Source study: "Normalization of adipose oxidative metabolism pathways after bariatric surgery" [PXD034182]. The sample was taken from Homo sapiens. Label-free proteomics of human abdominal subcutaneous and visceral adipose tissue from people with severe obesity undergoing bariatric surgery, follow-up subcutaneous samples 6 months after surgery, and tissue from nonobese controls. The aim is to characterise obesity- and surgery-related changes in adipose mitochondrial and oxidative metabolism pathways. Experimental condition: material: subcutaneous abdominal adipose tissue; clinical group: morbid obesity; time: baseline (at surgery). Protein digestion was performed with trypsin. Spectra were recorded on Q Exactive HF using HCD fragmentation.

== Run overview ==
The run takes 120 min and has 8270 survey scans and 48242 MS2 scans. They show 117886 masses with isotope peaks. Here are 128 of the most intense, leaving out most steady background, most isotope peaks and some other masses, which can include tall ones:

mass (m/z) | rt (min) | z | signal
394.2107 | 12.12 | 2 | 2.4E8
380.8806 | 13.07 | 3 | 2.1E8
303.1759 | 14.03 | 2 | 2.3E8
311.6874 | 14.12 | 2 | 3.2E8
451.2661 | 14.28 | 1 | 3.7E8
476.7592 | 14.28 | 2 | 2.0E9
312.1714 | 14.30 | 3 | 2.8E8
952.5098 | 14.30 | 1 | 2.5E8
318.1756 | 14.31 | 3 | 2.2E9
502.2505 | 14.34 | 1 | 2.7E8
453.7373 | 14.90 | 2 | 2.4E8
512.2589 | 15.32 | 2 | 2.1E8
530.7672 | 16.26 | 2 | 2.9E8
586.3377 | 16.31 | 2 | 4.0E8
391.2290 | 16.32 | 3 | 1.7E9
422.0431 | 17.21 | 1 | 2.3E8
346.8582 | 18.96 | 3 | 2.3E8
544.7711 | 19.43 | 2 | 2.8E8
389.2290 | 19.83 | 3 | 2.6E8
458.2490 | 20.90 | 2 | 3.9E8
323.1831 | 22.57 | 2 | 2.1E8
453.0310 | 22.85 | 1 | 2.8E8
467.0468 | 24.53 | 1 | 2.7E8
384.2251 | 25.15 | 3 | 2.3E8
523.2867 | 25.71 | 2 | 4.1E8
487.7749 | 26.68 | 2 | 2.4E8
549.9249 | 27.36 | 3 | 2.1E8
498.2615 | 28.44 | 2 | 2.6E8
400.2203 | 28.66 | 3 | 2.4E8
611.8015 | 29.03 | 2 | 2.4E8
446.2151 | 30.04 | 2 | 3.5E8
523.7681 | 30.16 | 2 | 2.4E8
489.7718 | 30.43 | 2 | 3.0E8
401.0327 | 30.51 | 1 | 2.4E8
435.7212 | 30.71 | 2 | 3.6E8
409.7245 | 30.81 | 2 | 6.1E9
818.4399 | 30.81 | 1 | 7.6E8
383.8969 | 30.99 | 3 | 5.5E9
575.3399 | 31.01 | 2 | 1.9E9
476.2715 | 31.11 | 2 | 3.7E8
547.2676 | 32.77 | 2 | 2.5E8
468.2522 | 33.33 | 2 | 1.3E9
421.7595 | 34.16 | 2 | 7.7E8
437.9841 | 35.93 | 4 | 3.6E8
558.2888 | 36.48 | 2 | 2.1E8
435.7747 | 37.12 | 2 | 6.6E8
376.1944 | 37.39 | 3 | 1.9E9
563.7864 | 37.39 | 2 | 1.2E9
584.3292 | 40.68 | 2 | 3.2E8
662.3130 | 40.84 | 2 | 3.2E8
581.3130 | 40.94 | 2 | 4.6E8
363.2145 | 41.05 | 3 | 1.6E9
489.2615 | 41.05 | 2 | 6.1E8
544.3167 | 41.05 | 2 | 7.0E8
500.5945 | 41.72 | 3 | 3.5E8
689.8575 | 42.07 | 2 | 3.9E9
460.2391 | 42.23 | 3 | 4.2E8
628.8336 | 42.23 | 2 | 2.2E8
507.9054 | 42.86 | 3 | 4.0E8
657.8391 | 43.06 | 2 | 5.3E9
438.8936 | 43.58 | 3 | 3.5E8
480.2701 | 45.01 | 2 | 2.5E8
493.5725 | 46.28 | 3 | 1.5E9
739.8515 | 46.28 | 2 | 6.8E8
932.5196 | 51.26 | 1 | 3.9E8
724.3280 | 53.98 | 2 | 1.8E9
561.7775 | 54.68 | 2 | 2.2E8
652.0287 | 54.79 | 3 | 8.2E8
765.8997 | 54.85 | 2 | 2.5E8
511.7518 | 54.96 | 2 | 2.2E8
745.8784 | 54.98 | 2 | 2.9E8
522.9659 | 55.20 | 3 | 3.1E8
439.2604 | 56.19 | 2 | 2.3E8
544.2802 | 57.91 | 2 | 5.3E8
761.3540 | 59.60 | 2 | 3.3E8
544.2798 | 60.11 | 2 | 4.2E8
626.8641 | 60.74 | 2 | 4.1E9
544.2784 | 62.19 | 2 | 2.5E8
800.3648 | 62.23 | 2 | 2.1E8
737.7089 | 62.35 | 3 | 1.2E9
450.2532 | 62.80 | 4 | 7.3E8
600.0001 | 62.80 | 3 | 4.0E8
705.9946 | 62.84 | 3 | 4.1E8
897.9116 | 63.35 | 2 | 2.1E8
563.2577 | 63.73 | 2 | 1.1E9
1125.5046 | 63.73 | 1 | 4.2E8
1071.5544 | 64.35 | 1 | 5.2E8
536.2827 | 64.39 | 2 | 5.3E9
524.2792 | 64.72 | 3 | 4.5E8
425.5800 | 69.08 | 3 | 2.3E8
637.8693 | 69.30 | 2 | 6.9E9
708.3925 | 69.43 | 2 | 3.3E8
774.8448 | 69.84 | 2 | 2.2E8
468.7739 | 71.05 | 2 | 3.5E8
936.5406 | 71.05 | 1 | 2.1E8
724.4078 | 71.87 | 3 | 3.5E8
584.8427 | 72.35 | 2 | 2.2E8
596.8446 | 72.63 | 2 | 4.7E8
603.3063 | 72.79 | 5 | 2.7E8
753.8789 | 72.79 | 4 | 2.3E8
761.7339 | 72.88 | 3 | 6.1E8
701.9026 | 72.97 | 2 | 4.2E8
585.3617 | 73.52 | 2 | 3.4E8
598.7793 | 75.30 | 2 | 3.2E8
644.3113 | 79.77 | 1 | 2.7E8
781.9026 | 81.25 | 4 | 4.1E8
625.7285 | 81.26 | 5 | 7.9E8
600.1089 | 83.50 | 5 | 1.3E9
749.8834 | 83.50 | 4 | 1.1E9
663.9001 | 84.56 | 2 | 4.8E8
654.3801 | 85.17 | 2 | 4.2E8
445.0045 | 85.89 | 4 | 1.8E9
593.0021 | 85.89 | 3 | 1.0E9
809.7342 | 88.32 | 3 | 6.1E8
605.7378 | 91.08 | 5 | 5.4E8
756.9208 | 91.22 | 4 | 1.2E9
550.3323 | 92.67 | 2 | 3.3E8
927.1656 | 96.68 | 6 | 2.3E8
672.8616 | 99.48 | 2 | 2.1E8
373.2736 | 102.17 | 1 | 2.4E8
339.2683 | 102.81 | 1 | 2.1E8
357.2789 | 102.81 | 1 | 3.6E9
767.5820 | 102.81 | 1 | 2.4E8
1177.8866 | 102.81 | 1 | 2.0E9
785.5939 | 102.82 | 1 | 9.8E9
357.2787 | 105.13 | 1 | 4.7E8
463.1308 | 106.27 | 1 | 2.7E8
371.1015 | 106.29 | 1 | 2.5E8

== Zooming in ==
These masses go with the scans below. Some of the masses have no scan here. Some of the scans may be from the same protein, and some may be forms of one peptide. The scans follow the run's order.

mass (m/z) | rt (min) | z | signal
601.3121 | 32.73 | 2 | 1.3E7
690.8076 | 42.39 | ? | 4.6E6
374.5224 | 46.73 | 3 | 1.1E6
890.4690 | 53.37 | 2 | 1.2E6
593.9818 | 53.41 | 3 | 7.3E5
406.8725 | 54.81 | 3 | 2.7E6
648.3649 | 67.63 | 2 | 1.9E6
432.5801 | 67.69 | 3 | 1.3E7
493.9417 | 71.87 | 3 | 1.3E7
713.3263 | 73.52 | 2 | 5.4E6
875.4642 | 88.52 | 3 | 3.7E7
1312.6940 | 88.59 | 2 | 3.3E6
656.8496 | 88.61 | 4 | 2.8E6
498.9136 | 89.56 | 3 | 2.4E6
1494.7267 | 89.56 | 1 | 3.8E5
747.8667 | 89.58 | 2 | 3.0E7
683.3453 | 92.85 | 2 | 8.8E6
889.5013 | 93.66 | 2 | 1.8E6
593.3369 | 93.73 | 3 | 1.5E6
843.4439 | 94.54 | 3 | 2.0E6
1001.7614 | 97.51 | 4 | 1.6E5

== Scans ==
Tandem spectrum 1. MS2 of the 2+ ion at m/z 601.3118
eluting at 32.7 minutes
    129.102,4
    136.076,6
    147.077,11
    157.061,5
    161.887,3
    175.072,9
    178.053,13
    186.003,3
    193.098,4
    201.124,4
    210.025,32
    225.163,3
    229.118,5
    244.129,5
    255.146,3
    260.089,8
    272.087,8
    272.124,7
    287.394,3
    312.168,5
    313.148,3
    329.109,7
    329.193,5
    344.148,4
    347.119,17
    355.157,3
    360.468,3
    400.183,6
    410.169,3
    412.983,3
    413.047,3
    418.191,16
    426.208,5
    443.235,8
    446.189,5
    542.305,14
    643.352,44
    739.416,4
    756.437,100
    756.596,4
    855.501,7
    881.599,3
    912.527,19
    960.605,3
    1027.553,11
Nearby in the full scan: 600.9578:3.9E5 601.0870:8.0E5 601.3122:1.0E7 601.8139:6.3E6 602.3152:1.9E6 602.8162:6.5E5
Proposed peptides: {"SSDGVLTVNGPR": "secure"}
Annotated peaks: 147.077 (a2), 157.061 (b2-H2O), 175.072 (b2), 201.124 (TV internal), 255.146 (y2-NH3), 260.089 (SDG internal), 272.087 (b3-H2O), 272.124 (DGV internal), 312.168 (y3-NH3), 329.109 (b4-H2O), 329.193 (y3), 347.119 (b4), 418.191 (a5), 426.208 (y4-NH3), 443.235 (y4), 446.189 (b5), 542.305 (y5), 643.352 (y6), 739.416 (y7-NH3), 756.437 (y7), 855.501 (y8), 912.527 (y9), 1027.553 (y10)

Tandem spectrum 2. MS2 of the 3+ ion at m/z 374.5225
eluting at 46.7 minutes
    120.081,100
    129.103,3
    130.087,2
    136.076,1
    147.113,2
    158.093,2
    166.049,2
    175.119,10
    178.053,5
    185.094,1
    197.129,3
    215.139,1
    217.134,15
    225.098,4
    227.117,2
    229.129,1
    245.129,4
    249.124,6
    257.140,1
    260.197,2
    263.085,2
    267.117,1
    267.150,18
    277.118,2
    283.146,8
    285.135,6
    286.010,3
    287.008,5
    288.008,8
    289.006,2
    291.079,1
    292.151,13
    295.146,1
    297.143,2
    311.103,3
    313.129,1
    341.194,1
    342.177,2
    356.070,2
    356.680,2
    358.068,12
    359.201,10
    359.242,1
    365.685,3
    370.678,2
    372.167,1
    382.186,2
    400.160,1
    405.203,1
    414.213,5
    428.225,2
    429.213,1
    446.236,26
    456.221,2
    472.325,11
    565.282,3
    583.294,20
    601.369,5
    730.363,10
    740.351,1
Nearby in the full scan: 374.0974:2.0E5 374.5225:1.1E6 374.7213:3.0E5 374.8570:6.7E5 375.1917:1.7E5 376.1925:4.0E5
Proposed peptides: {"FFPFHSPSR": "secure"}
Annotated peaks: 120.081 (Imm-F), 158.093 (y1-NH3), 175.119 (y1), 185.094 (SP internal), 217.134 (FP-CO internal), 225.098 (HS internal), 245.129 (FP internal), 257.140 (FH-CO internal), 267.150 (a2), 283.146 (y5-H2O++), 285.135 (FH internal), 292.151 (y5++), 295.146 (b2), 341.194 (y3-H2O), 342.177 (y3-NH3), 356.680 (y6-H2O++), 359.201 (y3), 365.685 (y6++), 372.167 (FHS internal), 382.186 (b6++), 405.203 (y7-H2O++), 414.213 (y7++), 428.225 (y4-H2O), 429.213 (y4-NH3), 446.236 (y4), 565.282 (y5-H2O), 583.294 (y5), 730.363 (y6)

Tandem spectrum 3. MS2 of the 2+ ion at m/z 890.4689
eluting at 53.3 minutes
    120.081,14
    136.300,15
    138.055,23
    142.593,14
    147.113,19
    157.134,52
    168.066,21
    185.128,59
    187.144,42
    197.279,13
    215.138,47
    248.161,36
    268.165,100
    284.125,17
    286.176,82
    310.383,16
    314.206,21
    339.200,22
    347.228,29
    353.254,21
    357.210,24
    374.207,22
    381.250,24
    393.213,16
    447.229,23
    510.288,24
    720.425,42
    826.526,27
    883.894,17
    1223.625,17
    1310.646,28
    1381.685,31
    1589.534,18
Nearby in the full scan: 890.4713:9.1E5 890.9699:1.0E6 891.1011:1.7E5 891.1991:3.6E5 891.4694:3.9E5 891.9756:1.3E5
Proposed peptides: {"AITIASQTNC(+57.02)PLYVTK": "secure"}
Annotated peaks: 147.113 (y1), 157.134 (a2), 185.128 (b2), 187.144 (IT-CO internal), 215.138 (IT internal), 248.161 (y2), 268.165 (b3-H2O), 286.176 (b3), 347.228 (y3), 374.207 (PLY internal), 381.250 (b4-H2O), 510.288 (y4), 720.425 (y6), 1223.625 (y10), 1310.646 (y11), 1381.685 (y12)

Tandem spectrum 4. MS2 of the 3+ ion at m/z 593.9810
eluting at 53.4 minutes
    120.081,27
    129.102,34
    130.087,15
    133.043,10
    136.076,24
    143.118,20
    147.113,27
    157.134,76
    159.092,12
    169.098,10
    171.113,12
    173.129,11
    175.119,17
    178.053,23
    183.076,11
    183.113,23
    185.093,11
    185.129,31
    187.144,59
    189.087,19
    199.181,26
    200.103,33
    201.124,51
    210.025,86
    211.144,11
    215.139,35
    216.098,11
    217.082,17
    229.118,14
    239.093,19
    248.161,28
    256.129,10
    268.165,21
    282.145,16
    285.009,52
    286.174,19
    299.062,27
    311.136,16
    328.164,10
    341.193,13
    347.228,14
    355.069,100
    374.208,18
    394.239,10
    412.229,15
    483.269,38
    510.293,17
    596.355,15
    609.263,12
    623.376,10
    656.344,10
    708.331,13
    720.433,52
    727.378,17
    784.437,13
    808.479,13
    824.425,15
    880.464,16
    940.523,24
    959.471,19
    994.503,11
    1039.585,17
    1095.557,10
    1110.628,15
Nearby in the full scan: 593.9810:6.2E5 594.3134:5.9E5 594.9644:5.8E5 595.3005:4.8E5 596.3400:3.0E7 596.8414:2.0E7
Same neutral mass as scan 3, in a different charge state and at about the same time. Shared peaks include that scan's b2, b3, y1, y2, y3, y4 and y6.
Proposed peptides: {"AITIASQTNC(+57.02)PLYVTK": "secure"}
Annotated peaks: 129.102 (y1-H2O), 130.087 (y1-NH3), 133.043 (Imm-C(cam)), 136.076 (Imm-Y), 147.113 (y1), 157.134 (a2), 185.129 (b2), 248.161 (y2), 268.165 (b3-H2O), 286.174 (b3), 347.228 (y3), 374.208 (PLY internal), 510.293 (y4), 623.376 (y5), 720.433 (y6), 880.464 (y7), 994.503 (y8), 1095.557 (y9)

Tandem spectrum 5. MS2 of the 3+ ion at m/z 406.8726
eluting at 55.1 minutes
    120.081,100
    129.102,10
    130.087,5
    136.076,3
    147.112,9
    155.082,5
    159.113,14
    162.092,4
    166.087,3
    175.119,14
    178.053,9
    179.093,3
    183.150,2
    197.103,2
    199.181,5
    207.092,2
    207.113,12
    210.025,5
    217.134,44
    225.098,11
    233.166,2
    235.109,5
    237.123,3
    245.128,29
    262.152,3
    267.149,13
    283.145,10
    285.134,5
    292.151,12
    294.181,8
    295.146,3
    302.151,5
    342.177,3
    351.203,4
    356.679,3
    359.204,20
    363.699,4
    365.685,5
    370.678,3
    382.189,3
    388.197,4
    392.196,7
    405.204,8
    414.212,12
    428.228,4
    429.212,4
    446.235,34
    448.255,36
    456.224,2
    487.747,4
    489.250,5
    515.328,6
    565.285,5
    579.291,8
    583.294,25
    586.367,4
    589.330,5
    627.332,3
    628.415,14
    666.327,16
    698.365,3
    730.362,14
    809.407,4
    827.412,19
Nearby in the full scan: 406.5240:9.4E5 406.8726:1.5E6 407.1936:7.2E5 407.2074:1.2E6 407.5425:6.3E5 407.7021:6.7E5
Compared with scan 2, the neutral mass is about 97.05 Da heavier. Recurring here: that scan's y1, y3, y4, y5, y5++, y6, y6++ and y7++. Shifted by that mass: that scan's b2 to 392.196 (b3 here).
Proposed peptides: {"PFFPFHSPSR": "secure"}
Annotated peaks: 120.081 (Imm-F), 175.119 (y1), 197.103 (HS-CO internal), 217.134 (a2), 225.098 (HS internal), 245.128 (b2), 262.152 (y2), 267.149 (FF-CO internal), 283.145 (y5-H2O++), 285.134 (FH internal), 292.151 (y5++), 295.146 (FF internal), 342.177 (y3-NH3), 356.679 (y6-H2O++), 359.204 (y3), 365.685 (y6++), 382.189 (PFH internal), 392.196 (b3), 405.204 (y7-H2O++), 414.212 (y7++), 428.228 (y4-H2O), 429.212 (y4-NH3), 446.235 (y4), 487.747 (y8++), 489.250 (b4), 565.285 (y5-H2O), 583.294 (y5), 730.362 (y6), 809.407 (y7-H2O), 827.412 (y7)

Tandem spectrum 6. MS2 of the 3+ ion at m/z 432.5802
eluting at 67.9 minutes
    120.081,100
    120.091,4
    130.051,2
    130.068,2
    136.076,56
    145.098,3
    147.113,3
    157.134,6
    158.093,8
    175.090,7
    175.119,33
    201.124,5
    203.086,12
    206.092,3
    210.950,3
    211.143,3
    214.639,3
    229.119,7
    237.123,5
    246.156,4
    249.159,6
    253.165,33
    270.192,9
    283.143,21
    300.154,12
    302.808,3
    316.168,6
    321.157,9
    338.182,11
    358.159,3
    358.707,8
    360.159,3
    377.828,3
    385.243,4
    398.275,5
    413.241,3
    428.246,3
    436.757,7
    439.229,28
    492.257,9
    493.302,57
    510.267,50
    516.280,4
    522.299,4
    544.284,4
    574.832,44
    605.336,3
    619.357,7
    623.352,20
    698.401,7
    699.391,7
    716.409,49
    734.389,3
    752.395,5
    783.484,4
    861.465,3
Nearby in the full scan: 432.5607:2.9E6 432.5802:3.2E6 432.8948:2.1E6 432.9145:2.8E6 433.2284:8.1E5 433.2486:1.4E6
Proposed peptides: {"FYLRPPSFLR": "secure"}
Annotated peaks: 120.081 (Imm-F), 136.076 (Imm-Y), 158.093 (y1-NH3), 175.119 (y1), 270.192 (y2-H2O), 283.143 (a2), 358.707 (y6++), 428.246 (y7-NH3++), 436.757 (y7++), 493.302 (y8++), 522.299 (y4), 574.832 (y9++), 619.357 (y5), 698.401 (y6-H2O), 699.391 (y6-NH3), 716.409 (y6), 861.465 (b7)

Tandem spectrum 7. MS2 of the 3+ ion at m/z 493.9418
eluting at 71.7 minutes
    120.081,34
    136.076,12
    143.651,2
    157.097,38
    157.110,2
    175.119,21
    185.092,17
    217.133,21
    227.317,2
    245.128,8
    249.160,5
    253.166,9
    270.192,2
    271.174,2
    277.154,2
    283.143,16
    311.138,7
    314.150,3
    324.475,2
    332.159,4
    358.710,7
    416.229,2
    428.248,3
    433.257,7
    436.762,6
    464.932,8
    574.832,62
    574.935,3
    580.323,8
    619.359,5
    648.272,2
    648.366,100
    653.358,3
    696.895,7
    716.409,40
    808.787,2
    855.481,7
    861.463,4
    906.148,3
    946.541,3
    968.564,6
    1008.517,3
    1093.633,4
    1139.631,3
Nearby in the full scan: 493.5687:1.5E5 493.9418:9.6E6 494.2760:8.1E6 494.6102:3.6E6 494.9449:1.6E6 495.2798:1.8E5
Relative to scan 6, the neutral mass is about 184.08 Da heavier. Shared peaks include scan 6's y1, y5, y6, y6++, y7++ and y9++.
Proposed peptides: {"SPFYLRPPSFLR": "secure"}
Annotated peaks: 120.081 (Imm-F), 136.076 (Imm-Y), 157.097 (a2), 157.110 (y1-H2O), 175.119 (y1), 185.092 (b2), 217.133 (PF-CO internal), 245.128 (PF internal), 249.160 (YL-CO internal), 270.192 (y2-H2O), 271.174 (y2-NH3), 277.154 (YL internal), 283.143 (FY-CO internal), 311.138 (FY internal), 314.150 (b3-H2O), 332.159 (b3), 358.710 (y6++), 428.248 (y7-NH3++), 433.257 (YLR internal), 436.762 (y7++), 464.932 (y11+++), 574.832 (y9++), 580.323 (FYLR internal), 619.359 (y5), 648.366 (y10++), 653.358 (b11++), 696.895 (y11++), 716.409 (y6), 855.481 (y7-NH3), 861.463 (b7), 968.564 (y8-NH3)

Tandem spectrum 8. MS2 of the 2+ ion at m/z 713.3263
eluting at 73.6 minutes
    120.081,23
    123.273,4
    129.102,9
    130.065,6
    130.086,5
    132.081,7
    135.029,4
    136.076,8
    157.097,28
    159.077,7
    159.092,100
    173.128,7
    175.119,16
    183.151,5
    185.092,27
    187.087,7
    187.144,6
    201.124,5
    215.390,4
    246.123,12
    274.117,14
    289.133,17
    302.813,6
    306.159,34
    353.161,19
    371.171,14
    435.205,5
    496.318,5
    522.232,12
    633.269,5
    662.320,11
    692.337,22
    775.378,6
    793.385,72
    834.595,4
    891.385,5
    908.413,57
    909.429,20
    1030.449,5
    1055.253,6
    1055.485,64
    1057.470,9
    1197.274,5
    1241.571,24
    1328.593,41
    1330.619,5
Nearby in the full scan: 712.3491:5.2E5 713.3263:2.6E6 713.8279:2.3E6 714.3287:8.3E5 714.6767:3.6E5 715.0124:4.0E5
Proposed peptides: {"PSWFDTGLSEMR": "secure"}
Annotated peaks: 120.081 (Imm-F), 157.097 (a2), 159.077 (TG internal), 159.092 (Imm-W), 173.128 (LS-CO internal), 175.119 (y1), 185.092 (b2), 201.124 (LS internal), 246.123 (SW-CO internal), 274.117 (SW internal), 289.133 (y2-NH3), 306.159 (y2), 353.161 (b3-H2O), 371.171 (b3), 435.205 (y3), 522.232 (y4), 633.269 (b5), 692.337 (y6), 775.378 (y7-H2O), 793.385 (y7), 891.385 (y8-NH3), 908.413 (y8), 1055.485 (y9), 1241.571 (y10), 1328.593 (y11)

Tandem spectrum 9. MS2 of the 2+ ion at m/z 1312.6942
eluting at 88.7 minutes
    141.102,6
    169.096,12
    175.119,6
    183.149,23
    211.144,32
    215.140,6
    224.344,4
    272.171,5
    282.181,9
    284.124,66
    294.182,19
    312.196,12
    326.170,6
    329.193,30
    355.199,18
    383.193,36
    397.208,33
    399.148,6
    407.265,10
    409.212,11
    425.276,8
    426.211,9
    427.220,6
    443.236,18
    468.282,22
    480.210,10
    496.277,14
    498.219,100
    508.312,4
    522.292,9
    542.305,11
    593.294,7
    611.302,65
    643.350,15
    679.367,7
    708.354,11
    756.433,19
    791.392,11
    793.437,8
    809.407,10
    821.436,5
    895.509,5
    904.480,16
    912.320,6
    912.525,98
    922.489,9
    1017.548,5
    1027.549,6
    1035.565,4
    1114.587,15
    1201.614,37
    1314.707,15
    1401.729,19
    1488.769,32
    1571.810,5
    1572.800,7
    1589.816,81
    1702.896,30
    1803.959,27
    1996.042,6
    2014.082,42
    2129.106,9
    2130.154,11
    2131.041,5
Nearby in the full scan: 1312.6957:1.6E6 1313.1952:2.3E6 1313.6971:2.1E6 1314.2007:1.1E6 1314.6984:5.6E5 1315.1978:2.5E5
Relative to scan 1, the neutral mass is about 1422.76 Da heavier. The peaks in common include that scan's y3, y4, y5, y6, y7, y9 and y10.
Proposed peptides: {"IPADVDPLTITSSLSSDGVLTVNGPR": "secure"}
Annotated peaks: 141.102 (PA-CO internal), 169.096 (PA internal), 175.119 (y1), 183.149 (a2), 211.144 (b2), 215.140 (LT internal), 272.171 (y2), 282.181 (b3), 284.124 (PAD internal), 326.170 (DPL internal), 329.193 (y3), 383.193 (PADV internal), 397.208 (b4), 425.276 (PLTI internal), 426.211 (y4-NH3), 427.220 (DPLT internal), 443.236 (y4), 468.282 (a5), 496.277 (b5), 498.219 (PADVD internal), 542.305 (y5), 593.294 (b6-H2O), 611.302 (b6), 643.350 (y6), 708.354 (b7), 756.433 (y7), 821.436 (b8), 895.509 (y9-NH3), 904.480 (b9-H2O), 912.525 (y9), 922.489 (b9), 1017.548 (b10-H2O), 1027.549 (y10), 1035.565 (b10), 1114.587 (y11), 1201.614 (y12), 1314.707 (y13), 1401.729 (y14), 1488.769 (y15), 1571.810 (y16-H2O), 1572.800 (y16-NH3), 1589.816 (y16), 1702.896 (y17), 1803.959 (y18), 1996.042 (y20-H2O), 2014.082 (y20), 2129.106 (y21)

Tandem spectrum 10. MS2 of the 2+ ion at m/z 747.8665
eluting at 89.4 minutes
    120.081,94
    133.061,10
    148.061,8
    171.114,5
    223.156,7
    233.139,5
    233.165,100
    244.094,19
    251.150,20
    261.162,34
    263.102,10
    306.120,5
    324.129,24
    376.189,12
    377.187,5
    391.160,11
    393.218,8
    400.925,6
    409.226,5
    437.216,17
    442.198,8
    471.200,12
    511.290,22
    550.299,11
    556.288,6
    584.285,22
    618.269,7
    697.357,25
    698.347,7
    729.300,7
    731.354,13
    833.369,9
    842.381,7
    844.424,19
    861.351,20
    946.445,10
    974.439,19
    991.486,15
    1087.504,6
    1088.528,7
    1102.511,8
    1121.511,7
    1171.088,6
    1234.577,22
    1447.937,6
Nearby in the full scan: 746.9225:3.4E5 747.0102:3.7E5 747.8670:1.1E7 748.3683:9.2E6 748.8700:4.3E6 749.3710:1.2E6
Proposed peptides: {"LFDQFFGEHLLE": "secure"}
Annotated peaks: 120.081 (Imm-F), 148.061 (y1), 223.156 (HL-CO internal), 233.165 (a2), 244.094 (DQ internal), 251.150 (HL internal), 261.162 (b2), 263.102 (FD internal), 306.120 (GEH-H2O internal), 324.129 (GEH internal), 376.189 (b3), 391.160 (FDQ internal), 437.216 (GEHL internal), 471.200 (FGEH internal), 511.290 (y4), 697.357 (y6), 844.424 (y7), 991.486 (y8), 1121.511 (b9)

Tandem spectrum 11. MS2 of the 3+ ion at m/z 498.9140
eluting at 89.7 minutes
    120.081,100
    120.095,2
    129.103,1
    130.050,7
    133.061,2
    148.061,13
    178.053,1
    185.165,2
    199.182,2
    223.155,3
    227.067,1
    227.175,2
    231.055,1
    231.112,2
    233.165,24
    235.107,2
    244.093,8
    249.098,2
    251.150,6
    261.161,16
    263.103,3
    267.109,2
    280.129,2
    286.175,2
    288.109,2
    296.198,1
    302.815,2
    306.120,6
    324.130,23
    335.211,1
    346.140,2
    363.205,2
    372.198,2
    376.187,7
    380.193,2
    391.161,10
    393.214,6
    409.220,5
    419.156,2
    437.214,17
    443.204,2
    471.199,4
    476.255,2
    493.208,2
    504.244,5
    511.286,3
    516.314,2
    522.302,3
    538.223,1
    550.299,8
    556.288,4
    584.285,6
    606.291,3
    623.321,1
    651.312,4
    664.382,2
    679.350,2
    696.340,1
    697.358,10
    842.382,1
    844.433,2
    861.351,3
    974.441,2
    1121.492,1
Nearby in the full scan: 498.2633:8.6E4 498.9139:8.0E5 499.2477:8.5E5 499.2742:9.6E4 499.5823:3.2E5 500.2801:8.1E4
The same neutral mass as scan 10, at another charge and at about the same time. The peaks in common include that scan's b2, b3, b9, y1, y4, y6 and y7.
Proposed peptides: {"LFDQFFGEHLLE": "secure"}
Annotated peaks: 120.081 (Imm-F), 130.050 (y1-H2O), 148.061 (y1), 199.182 (LL-CO internal), 223.155 (HL-CO internal), 227.175 (LL internal), 233.165 (a2), 235.107 (FD-CO internal), 244.093 (DQ internal), 249.098 (EH-H2O internal), 251.150 (HL internal), 261.161 (b2), 263.103 (FD internal), 267.109 (EH internal), 306.120 (GEH-H2O internal), 324.130 (GEH internal), 376.187 (b3), 380.193 (EHL internal), 391.161 (FDQ internal), 437.214 (GEHL internal), 471.199 (FGEH internal), 504.244 (b4), 511.286 (y4), 623.321 (a5), 651.312 (b5), 679.350 (y6-H2O), 697.358 (y6), 844.433 (y7), 1121.492 (b9)

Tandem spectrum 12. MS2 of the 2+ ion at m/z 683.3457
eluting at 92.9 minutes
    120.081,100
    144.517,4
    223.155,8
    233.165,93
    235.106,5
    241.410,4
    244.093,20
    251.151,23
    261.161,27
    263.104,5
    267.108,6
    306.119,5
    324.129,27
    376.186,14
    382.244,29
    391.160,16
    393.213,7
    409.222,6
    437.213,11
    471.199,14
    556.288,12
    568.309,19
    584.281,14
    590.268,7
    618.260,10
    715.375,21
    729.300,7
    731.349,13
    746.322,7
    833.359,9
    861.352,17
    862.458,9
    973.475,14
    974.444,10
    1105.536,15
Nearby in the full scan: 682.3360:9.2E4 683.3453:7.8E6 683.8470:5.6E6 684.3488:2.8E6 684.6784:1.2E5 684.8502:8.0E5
Compared with scan 10, the neutral mass is about 129.04 Da lighter. Recurring here: scan 10's b2 and b3. Moved by the same mass: scan 10's y4 to 382.244 (y3 here), y6 to 568.309 (y5 here), y7 to 715.375 (y6 here), y8 to 862.458 (y7 here).
Proposed peptides: {"LFDQFFGEHLL": "secure"}
Annotated peaks: 120.081 (Imm-F), 223.155 (HL-CO internal), 233.165 (a2), 235.106 (FD-CO internal), 244.093 (DQ internal), 251.151 (HL internal), 261.161 (b2), 263.104 (FD internal), 267.108 (EH internal), 306.119 (GEH-H2O internal), 324.129 (GEH internal), 376.186 (b3), 382.244 (y3), 391.160 (FDQ internal), 437.213 (GEHL internal), 471.199 (FGEH internal), 568.309 (y5), 715.375 (y6), 862.458 (y7), 973.475 (y8-NH3), 1105.536 (y9)

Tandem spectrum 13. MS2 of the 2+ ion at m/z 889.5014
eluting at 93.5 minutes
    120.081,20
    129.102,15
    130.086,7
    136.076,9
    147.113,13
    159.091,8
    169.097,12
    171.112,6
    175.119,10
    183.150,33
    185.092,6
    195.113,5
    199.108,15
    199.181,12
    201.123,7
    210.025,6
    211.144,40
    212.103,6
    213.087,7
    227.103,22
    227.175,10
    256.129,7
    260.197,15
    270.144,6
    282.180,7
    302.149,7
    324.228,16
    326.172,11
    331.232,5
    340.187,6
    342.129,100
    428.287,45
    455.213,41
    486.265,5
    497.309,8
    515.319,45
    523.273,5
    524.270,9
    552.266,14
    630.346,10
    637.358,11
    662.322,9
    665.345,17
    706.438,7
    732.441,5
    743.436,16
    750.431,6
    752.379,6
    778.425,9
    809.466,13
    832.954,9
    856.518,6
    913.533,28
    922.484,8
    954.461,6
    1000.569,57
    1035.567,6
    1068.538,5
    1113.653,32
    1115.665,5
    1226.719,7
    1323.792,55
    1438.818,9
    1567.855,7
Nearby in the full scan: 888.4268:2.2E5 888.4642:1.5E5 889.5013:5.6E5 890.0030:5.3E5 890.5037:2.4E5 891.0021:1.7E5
Proposed peptides: {"LPEDPLLSGLLDSPALK": "secure"}
Annotated peaks: 129.102 (y1-H2O), 130.086 (y1-NH3), 147.113 (y1), 169.097 (PA internal), 171.112 (GL internal), 183.150 (a2), 185.092 (SP internal), 199.108 (PE-CO internal), 199.181 (LL-CO internal), 201.123 (LS internal), 211.144 (b2), 213.087 (DP internal), 227.103 (PE internal), 227.175 (LL internal), 256.129 (SPA internal), 260.197 (y2), 282.180 (PAL internal), 324.228 (PLL internal), 326.172 (DPL internal), 331.232 (y3), 340.187 (b3), 342.129 (PED internal), 428.287 (y4), 455.213 (b4), 497.309 (y5-H2O), 515.319 (y5), 524.270 (a5), 552.266 (b5), 630.346 (y6), 637.358 (a6), 665.345 (b6), 743.436 (y7), 778.425 (b7), 832.954 (y16++), 856.518 (y8), 913.533 (y9), 922.484 (b9), 1000.569 (y10), 1035.567 (b10), 1113.653 (y11), 1226.719 (y12), 1323.792 (y13), 1438.818 (y14), 1567.855 (y15)

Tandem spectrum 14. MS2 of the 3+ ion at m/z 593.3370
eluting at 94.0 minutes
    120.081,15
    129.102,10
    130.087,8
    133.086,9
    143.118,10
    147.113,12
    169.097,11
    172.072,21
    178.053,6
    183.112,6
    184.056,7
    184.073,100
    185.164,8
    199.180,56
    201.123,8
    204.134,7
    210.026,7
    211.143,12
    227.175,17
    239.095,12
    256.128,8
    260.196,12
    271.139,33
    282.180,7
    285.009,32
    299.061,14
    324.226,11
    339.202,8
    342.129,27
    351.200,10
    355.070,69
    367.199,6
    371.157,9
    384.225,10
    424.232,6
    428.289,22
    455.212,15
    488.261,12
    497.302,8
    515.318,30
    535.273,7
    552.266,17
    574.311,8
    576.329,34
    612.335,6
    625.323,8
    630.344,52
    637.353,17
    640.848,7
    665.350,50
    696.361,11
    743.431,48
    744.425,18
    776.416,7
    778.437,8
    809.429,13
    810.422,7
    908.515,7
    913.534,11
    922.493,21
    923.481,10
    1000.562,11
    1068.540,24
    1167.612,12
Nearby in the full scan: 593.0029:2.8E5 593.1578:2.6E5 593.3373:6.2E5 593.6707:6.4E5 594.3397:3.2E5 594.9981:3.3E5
Same neutral mass as scan 13, in a different charge state. Recurring here: that scan's y1, y2, y4, y5, y6, y7, y9 and y10.
Proposed peptides: {"LPEDPLLSGLLDSPALK": "secure"}
Annotated peaks: 129.102 (y1-H2O), 130.087 (y1-NH3), 147.113 (y1), 211.143 (b2), 256.128 (SPA internal), 260.196 (y2), 282.180 (PAL internal), 324.226 (PLL internal), 342.129 (PED internal), 371.157 (DSPA internal), 428.289 (y4), 455.212 (b4), 497.302 (y5-H2O), 515.318 (y5), 552.266 (b5), 612.335 (y6-H2O), 630.344 (y6), 637.353 (a6), 665.350 (b6), 743.431 (y7), 778.437 (b7), 913.534 (y9), 922.493 (b9), 1000.562 (y10)

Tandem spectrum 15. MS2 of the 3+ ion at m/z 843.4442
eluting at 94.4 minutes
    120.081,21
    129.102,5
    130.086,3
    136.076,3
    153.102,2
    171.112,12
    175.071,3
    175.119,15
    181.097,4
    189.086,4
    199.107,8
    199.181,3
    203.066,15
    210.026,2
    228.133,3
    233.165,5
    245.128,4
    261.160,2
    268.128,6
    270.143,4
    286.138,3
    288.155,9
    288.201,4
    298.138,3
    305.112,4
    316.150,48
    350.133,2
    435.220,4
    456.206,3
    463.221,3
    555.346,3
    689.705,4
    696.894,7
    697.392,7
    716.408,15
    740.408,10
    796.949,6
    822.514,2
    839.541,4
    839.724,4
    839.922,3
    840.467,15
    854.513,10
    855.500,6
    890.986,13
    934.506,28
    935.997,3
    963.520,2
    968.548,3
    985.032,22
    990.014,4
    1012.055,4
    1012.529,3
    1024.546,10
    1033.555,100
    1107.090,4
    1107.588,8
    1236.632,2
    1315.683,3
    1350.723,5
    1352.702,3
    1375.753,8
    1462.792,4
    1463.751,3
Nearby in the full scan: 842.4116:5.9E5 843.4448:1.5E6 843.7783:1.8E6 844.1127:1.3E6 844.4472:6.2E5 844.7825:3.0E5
Compared with scan 7, this peptide measures about 1048.51 Da heavier. The peaks in common include scan 7's y1, y6 and y11++.
Proposed peptides: {"SDLFPTSTSLSPFYLRPPSFLR": "secure"}
Annotated peaks: 120.081 (Imm-F), 136.076 (Imm-Y), 171.112 (PT-CO internal), 175.071 (a2), 175.119 (y1), 181.097 (PT-H2O internal), 189.086 (TS internal), 199.107 (PT internal), 203.066 (b2), 233.165 (LF-CO internal), 245.128 (FP internal), 261.160 (LF internal), 268.128 (PTS-H2O internal), 286.138 (PTS internal), 288.155 (a3), 288.201 (y2), 298.138 (b3-H2O), 316.150 (b3), 435.220 (a4), 463.221 (b4), 696.894 (y11++), 697.392 (y11++ iso1), 716.408 (y6), 740.408 (y12++), 796.949 (y13++), 840.467 (y14++), 890.986 (y15++), 934.506 (y16++), 985.032 (y17++), 1024.546 (y18-H2O++), 1033.555 (y18++), 1107.090 (y19++), 1107.588 (y19++ iso1), 1375.753 (y11-NH3), 1462.792 (y12-NH3)

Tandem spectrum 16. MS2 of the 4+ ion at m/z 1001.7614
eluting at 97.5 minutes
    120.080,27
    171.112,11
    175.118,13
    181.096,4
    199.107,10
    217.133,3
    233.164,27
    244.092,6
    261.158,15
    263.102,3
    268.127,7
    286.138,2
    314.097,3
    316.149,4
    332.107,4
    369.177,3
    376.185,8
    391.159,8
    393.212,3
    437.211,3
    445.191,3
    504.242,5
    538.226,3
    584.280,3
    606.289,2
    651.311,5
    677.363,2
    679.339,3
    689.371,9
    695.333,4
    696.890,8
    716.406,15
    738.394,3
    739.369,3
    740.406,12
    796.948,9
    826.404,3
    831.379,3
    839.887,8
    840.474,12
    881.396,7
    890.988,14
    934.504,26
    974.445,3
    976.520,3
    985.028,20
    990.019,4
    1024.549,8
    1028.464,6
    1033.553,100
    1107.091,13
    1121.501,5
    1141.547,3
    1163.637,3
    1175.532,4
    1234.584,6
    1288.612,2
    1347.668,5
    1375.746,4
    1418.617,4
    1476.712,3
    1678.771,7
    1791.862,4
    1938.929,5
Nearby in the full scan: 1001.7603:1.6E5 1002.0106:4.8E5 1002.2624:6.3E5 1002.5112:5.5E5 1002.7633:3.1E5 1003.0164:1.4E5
Against scan 15, this peptide measures about 1475.71 Da heavier. Shared peaks include scan 15's y11++, y12++, y13++, y15++, y16++, y17++, y18++ and y19++. Moved by the same mass: scan 15's b2 to 1678.771 (b14 here), b3 to 1791.862 (b15 here), b4 to 1938.929 (b16 here).
Proposed peptides: {"LFDQFFGEHLLESDLFPTSTSLSPFYLRPPSFLR": "secure"}
Annotated peaks: 120.080 (Imm-F), 171.112 (PT-CO internal), 175.118 (y1), 181.096 (PT-H2O internal), 199.107 (PT internal), 233.164 (a2), 244.092 (DQ internal), 261.158 (b2), 263.102 (FD internal), 268.127 (PTS-H2O internal), 286.138 (PTS internal), 314.097 (ESD-H2O internal), 316.149 (SDL internal), 332.107 (ESD internal), 376.185 (b3), 391.159 (FDQ internal), 437.211 (GEHL internal), 445.191 (LESD internal), 504.242 (b4), 538.226 (FDQF internal), 651.311 (b5), 689.371 (y18+++), 696.890 (y11++), 716.406 (y6), 738.394 (y19+++), 740.406 (y12++), 796.948 (y13++), 831.379 (b14-NH3++), 839.887 (b14++), 890.988 (y15++), 934.504 (y16++), 976.520 (y17-NH3++), 985.028 (y17++), 1024.549 (y18-H2O++), 1033.553 (y18++), 1107.091 (y19++), 1121.501 (b9), 1163.637 (y20++), 1234.584 (b10), 1347.668 (b11), 1375.746 (y11-NH3), 1476.712 (b12), 1678.771 (b14), 1791.862 (b15), 1938.929 (b16)

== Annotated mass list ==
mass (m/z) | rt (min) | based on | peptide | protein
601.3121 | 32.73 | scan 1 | SSDGVLTVNGPR | CRYAB
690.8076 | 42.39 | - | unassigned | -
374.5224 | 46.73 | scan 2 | FFPFHSPSR | CRYAB
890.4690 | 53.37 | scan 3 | AITIASQTNC(+57.02)PLYVTK | DPYSL3
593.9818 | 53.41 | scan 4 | AITIASQTNC(+57.02)PLYVTK | DPYSL3
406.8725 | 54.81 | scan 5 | PFFPFHSPSR | CRYAB
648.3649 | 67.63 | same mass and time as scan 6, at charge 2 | FYLRPPSFLR | CRYAB
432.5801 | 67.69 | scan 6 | FYLRPPSFLR | CRYAB
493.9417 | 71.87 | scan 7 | SPFYLRPPSFLR | CRYAB
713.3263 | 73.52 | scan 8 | PSWFDTGLSEMR | CRYAB
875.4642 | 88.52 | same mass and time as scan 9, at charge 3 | IPADVDPLTITSSLSSDGVLTVNGPR | CRYAB
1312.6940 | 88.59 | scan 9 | IPADVDPLTITSSLSSDGVLTVNGPR | CRYAB
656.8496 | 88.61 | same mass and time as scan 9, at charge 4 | IPADVDPLTITSSLSSDGVLTVNGPR | CRYAB
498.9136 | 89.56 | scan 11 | LFDQFFGEHLLE | CRYAB
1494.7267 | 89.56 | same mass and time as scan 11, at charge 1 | LFDQFFGEHLLE | CRYAB
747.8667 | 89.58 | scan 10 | LFDQFFGEHLLE | CRYAB
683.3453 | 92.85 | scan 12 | LFDQFFGEHLL | CRYAB
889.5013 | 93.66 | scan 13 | LPEDPLLSGLLDSPALK | FASN
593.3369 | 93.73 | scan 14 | LPEDPLLSGLLDSPALK | FASN
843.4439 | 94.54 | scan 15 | SDLFPTSTSLSPFYLRPPSFLR | CRYAB
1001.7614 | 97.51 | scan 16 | LFDQFFGEHLLESDLFPTSTSLSPFYLRPPSFLR | CRYAB

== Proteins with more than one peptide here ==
- Scans 1, 2, 5, 6, 7, 8, 9, 10, 11, 12, 15 and 16: 11 peptides of Alpha-crystallin B chain (CRYAB, P02511). These scans cover residues 13-56, 58-69 and 124-149 of its 175 residues.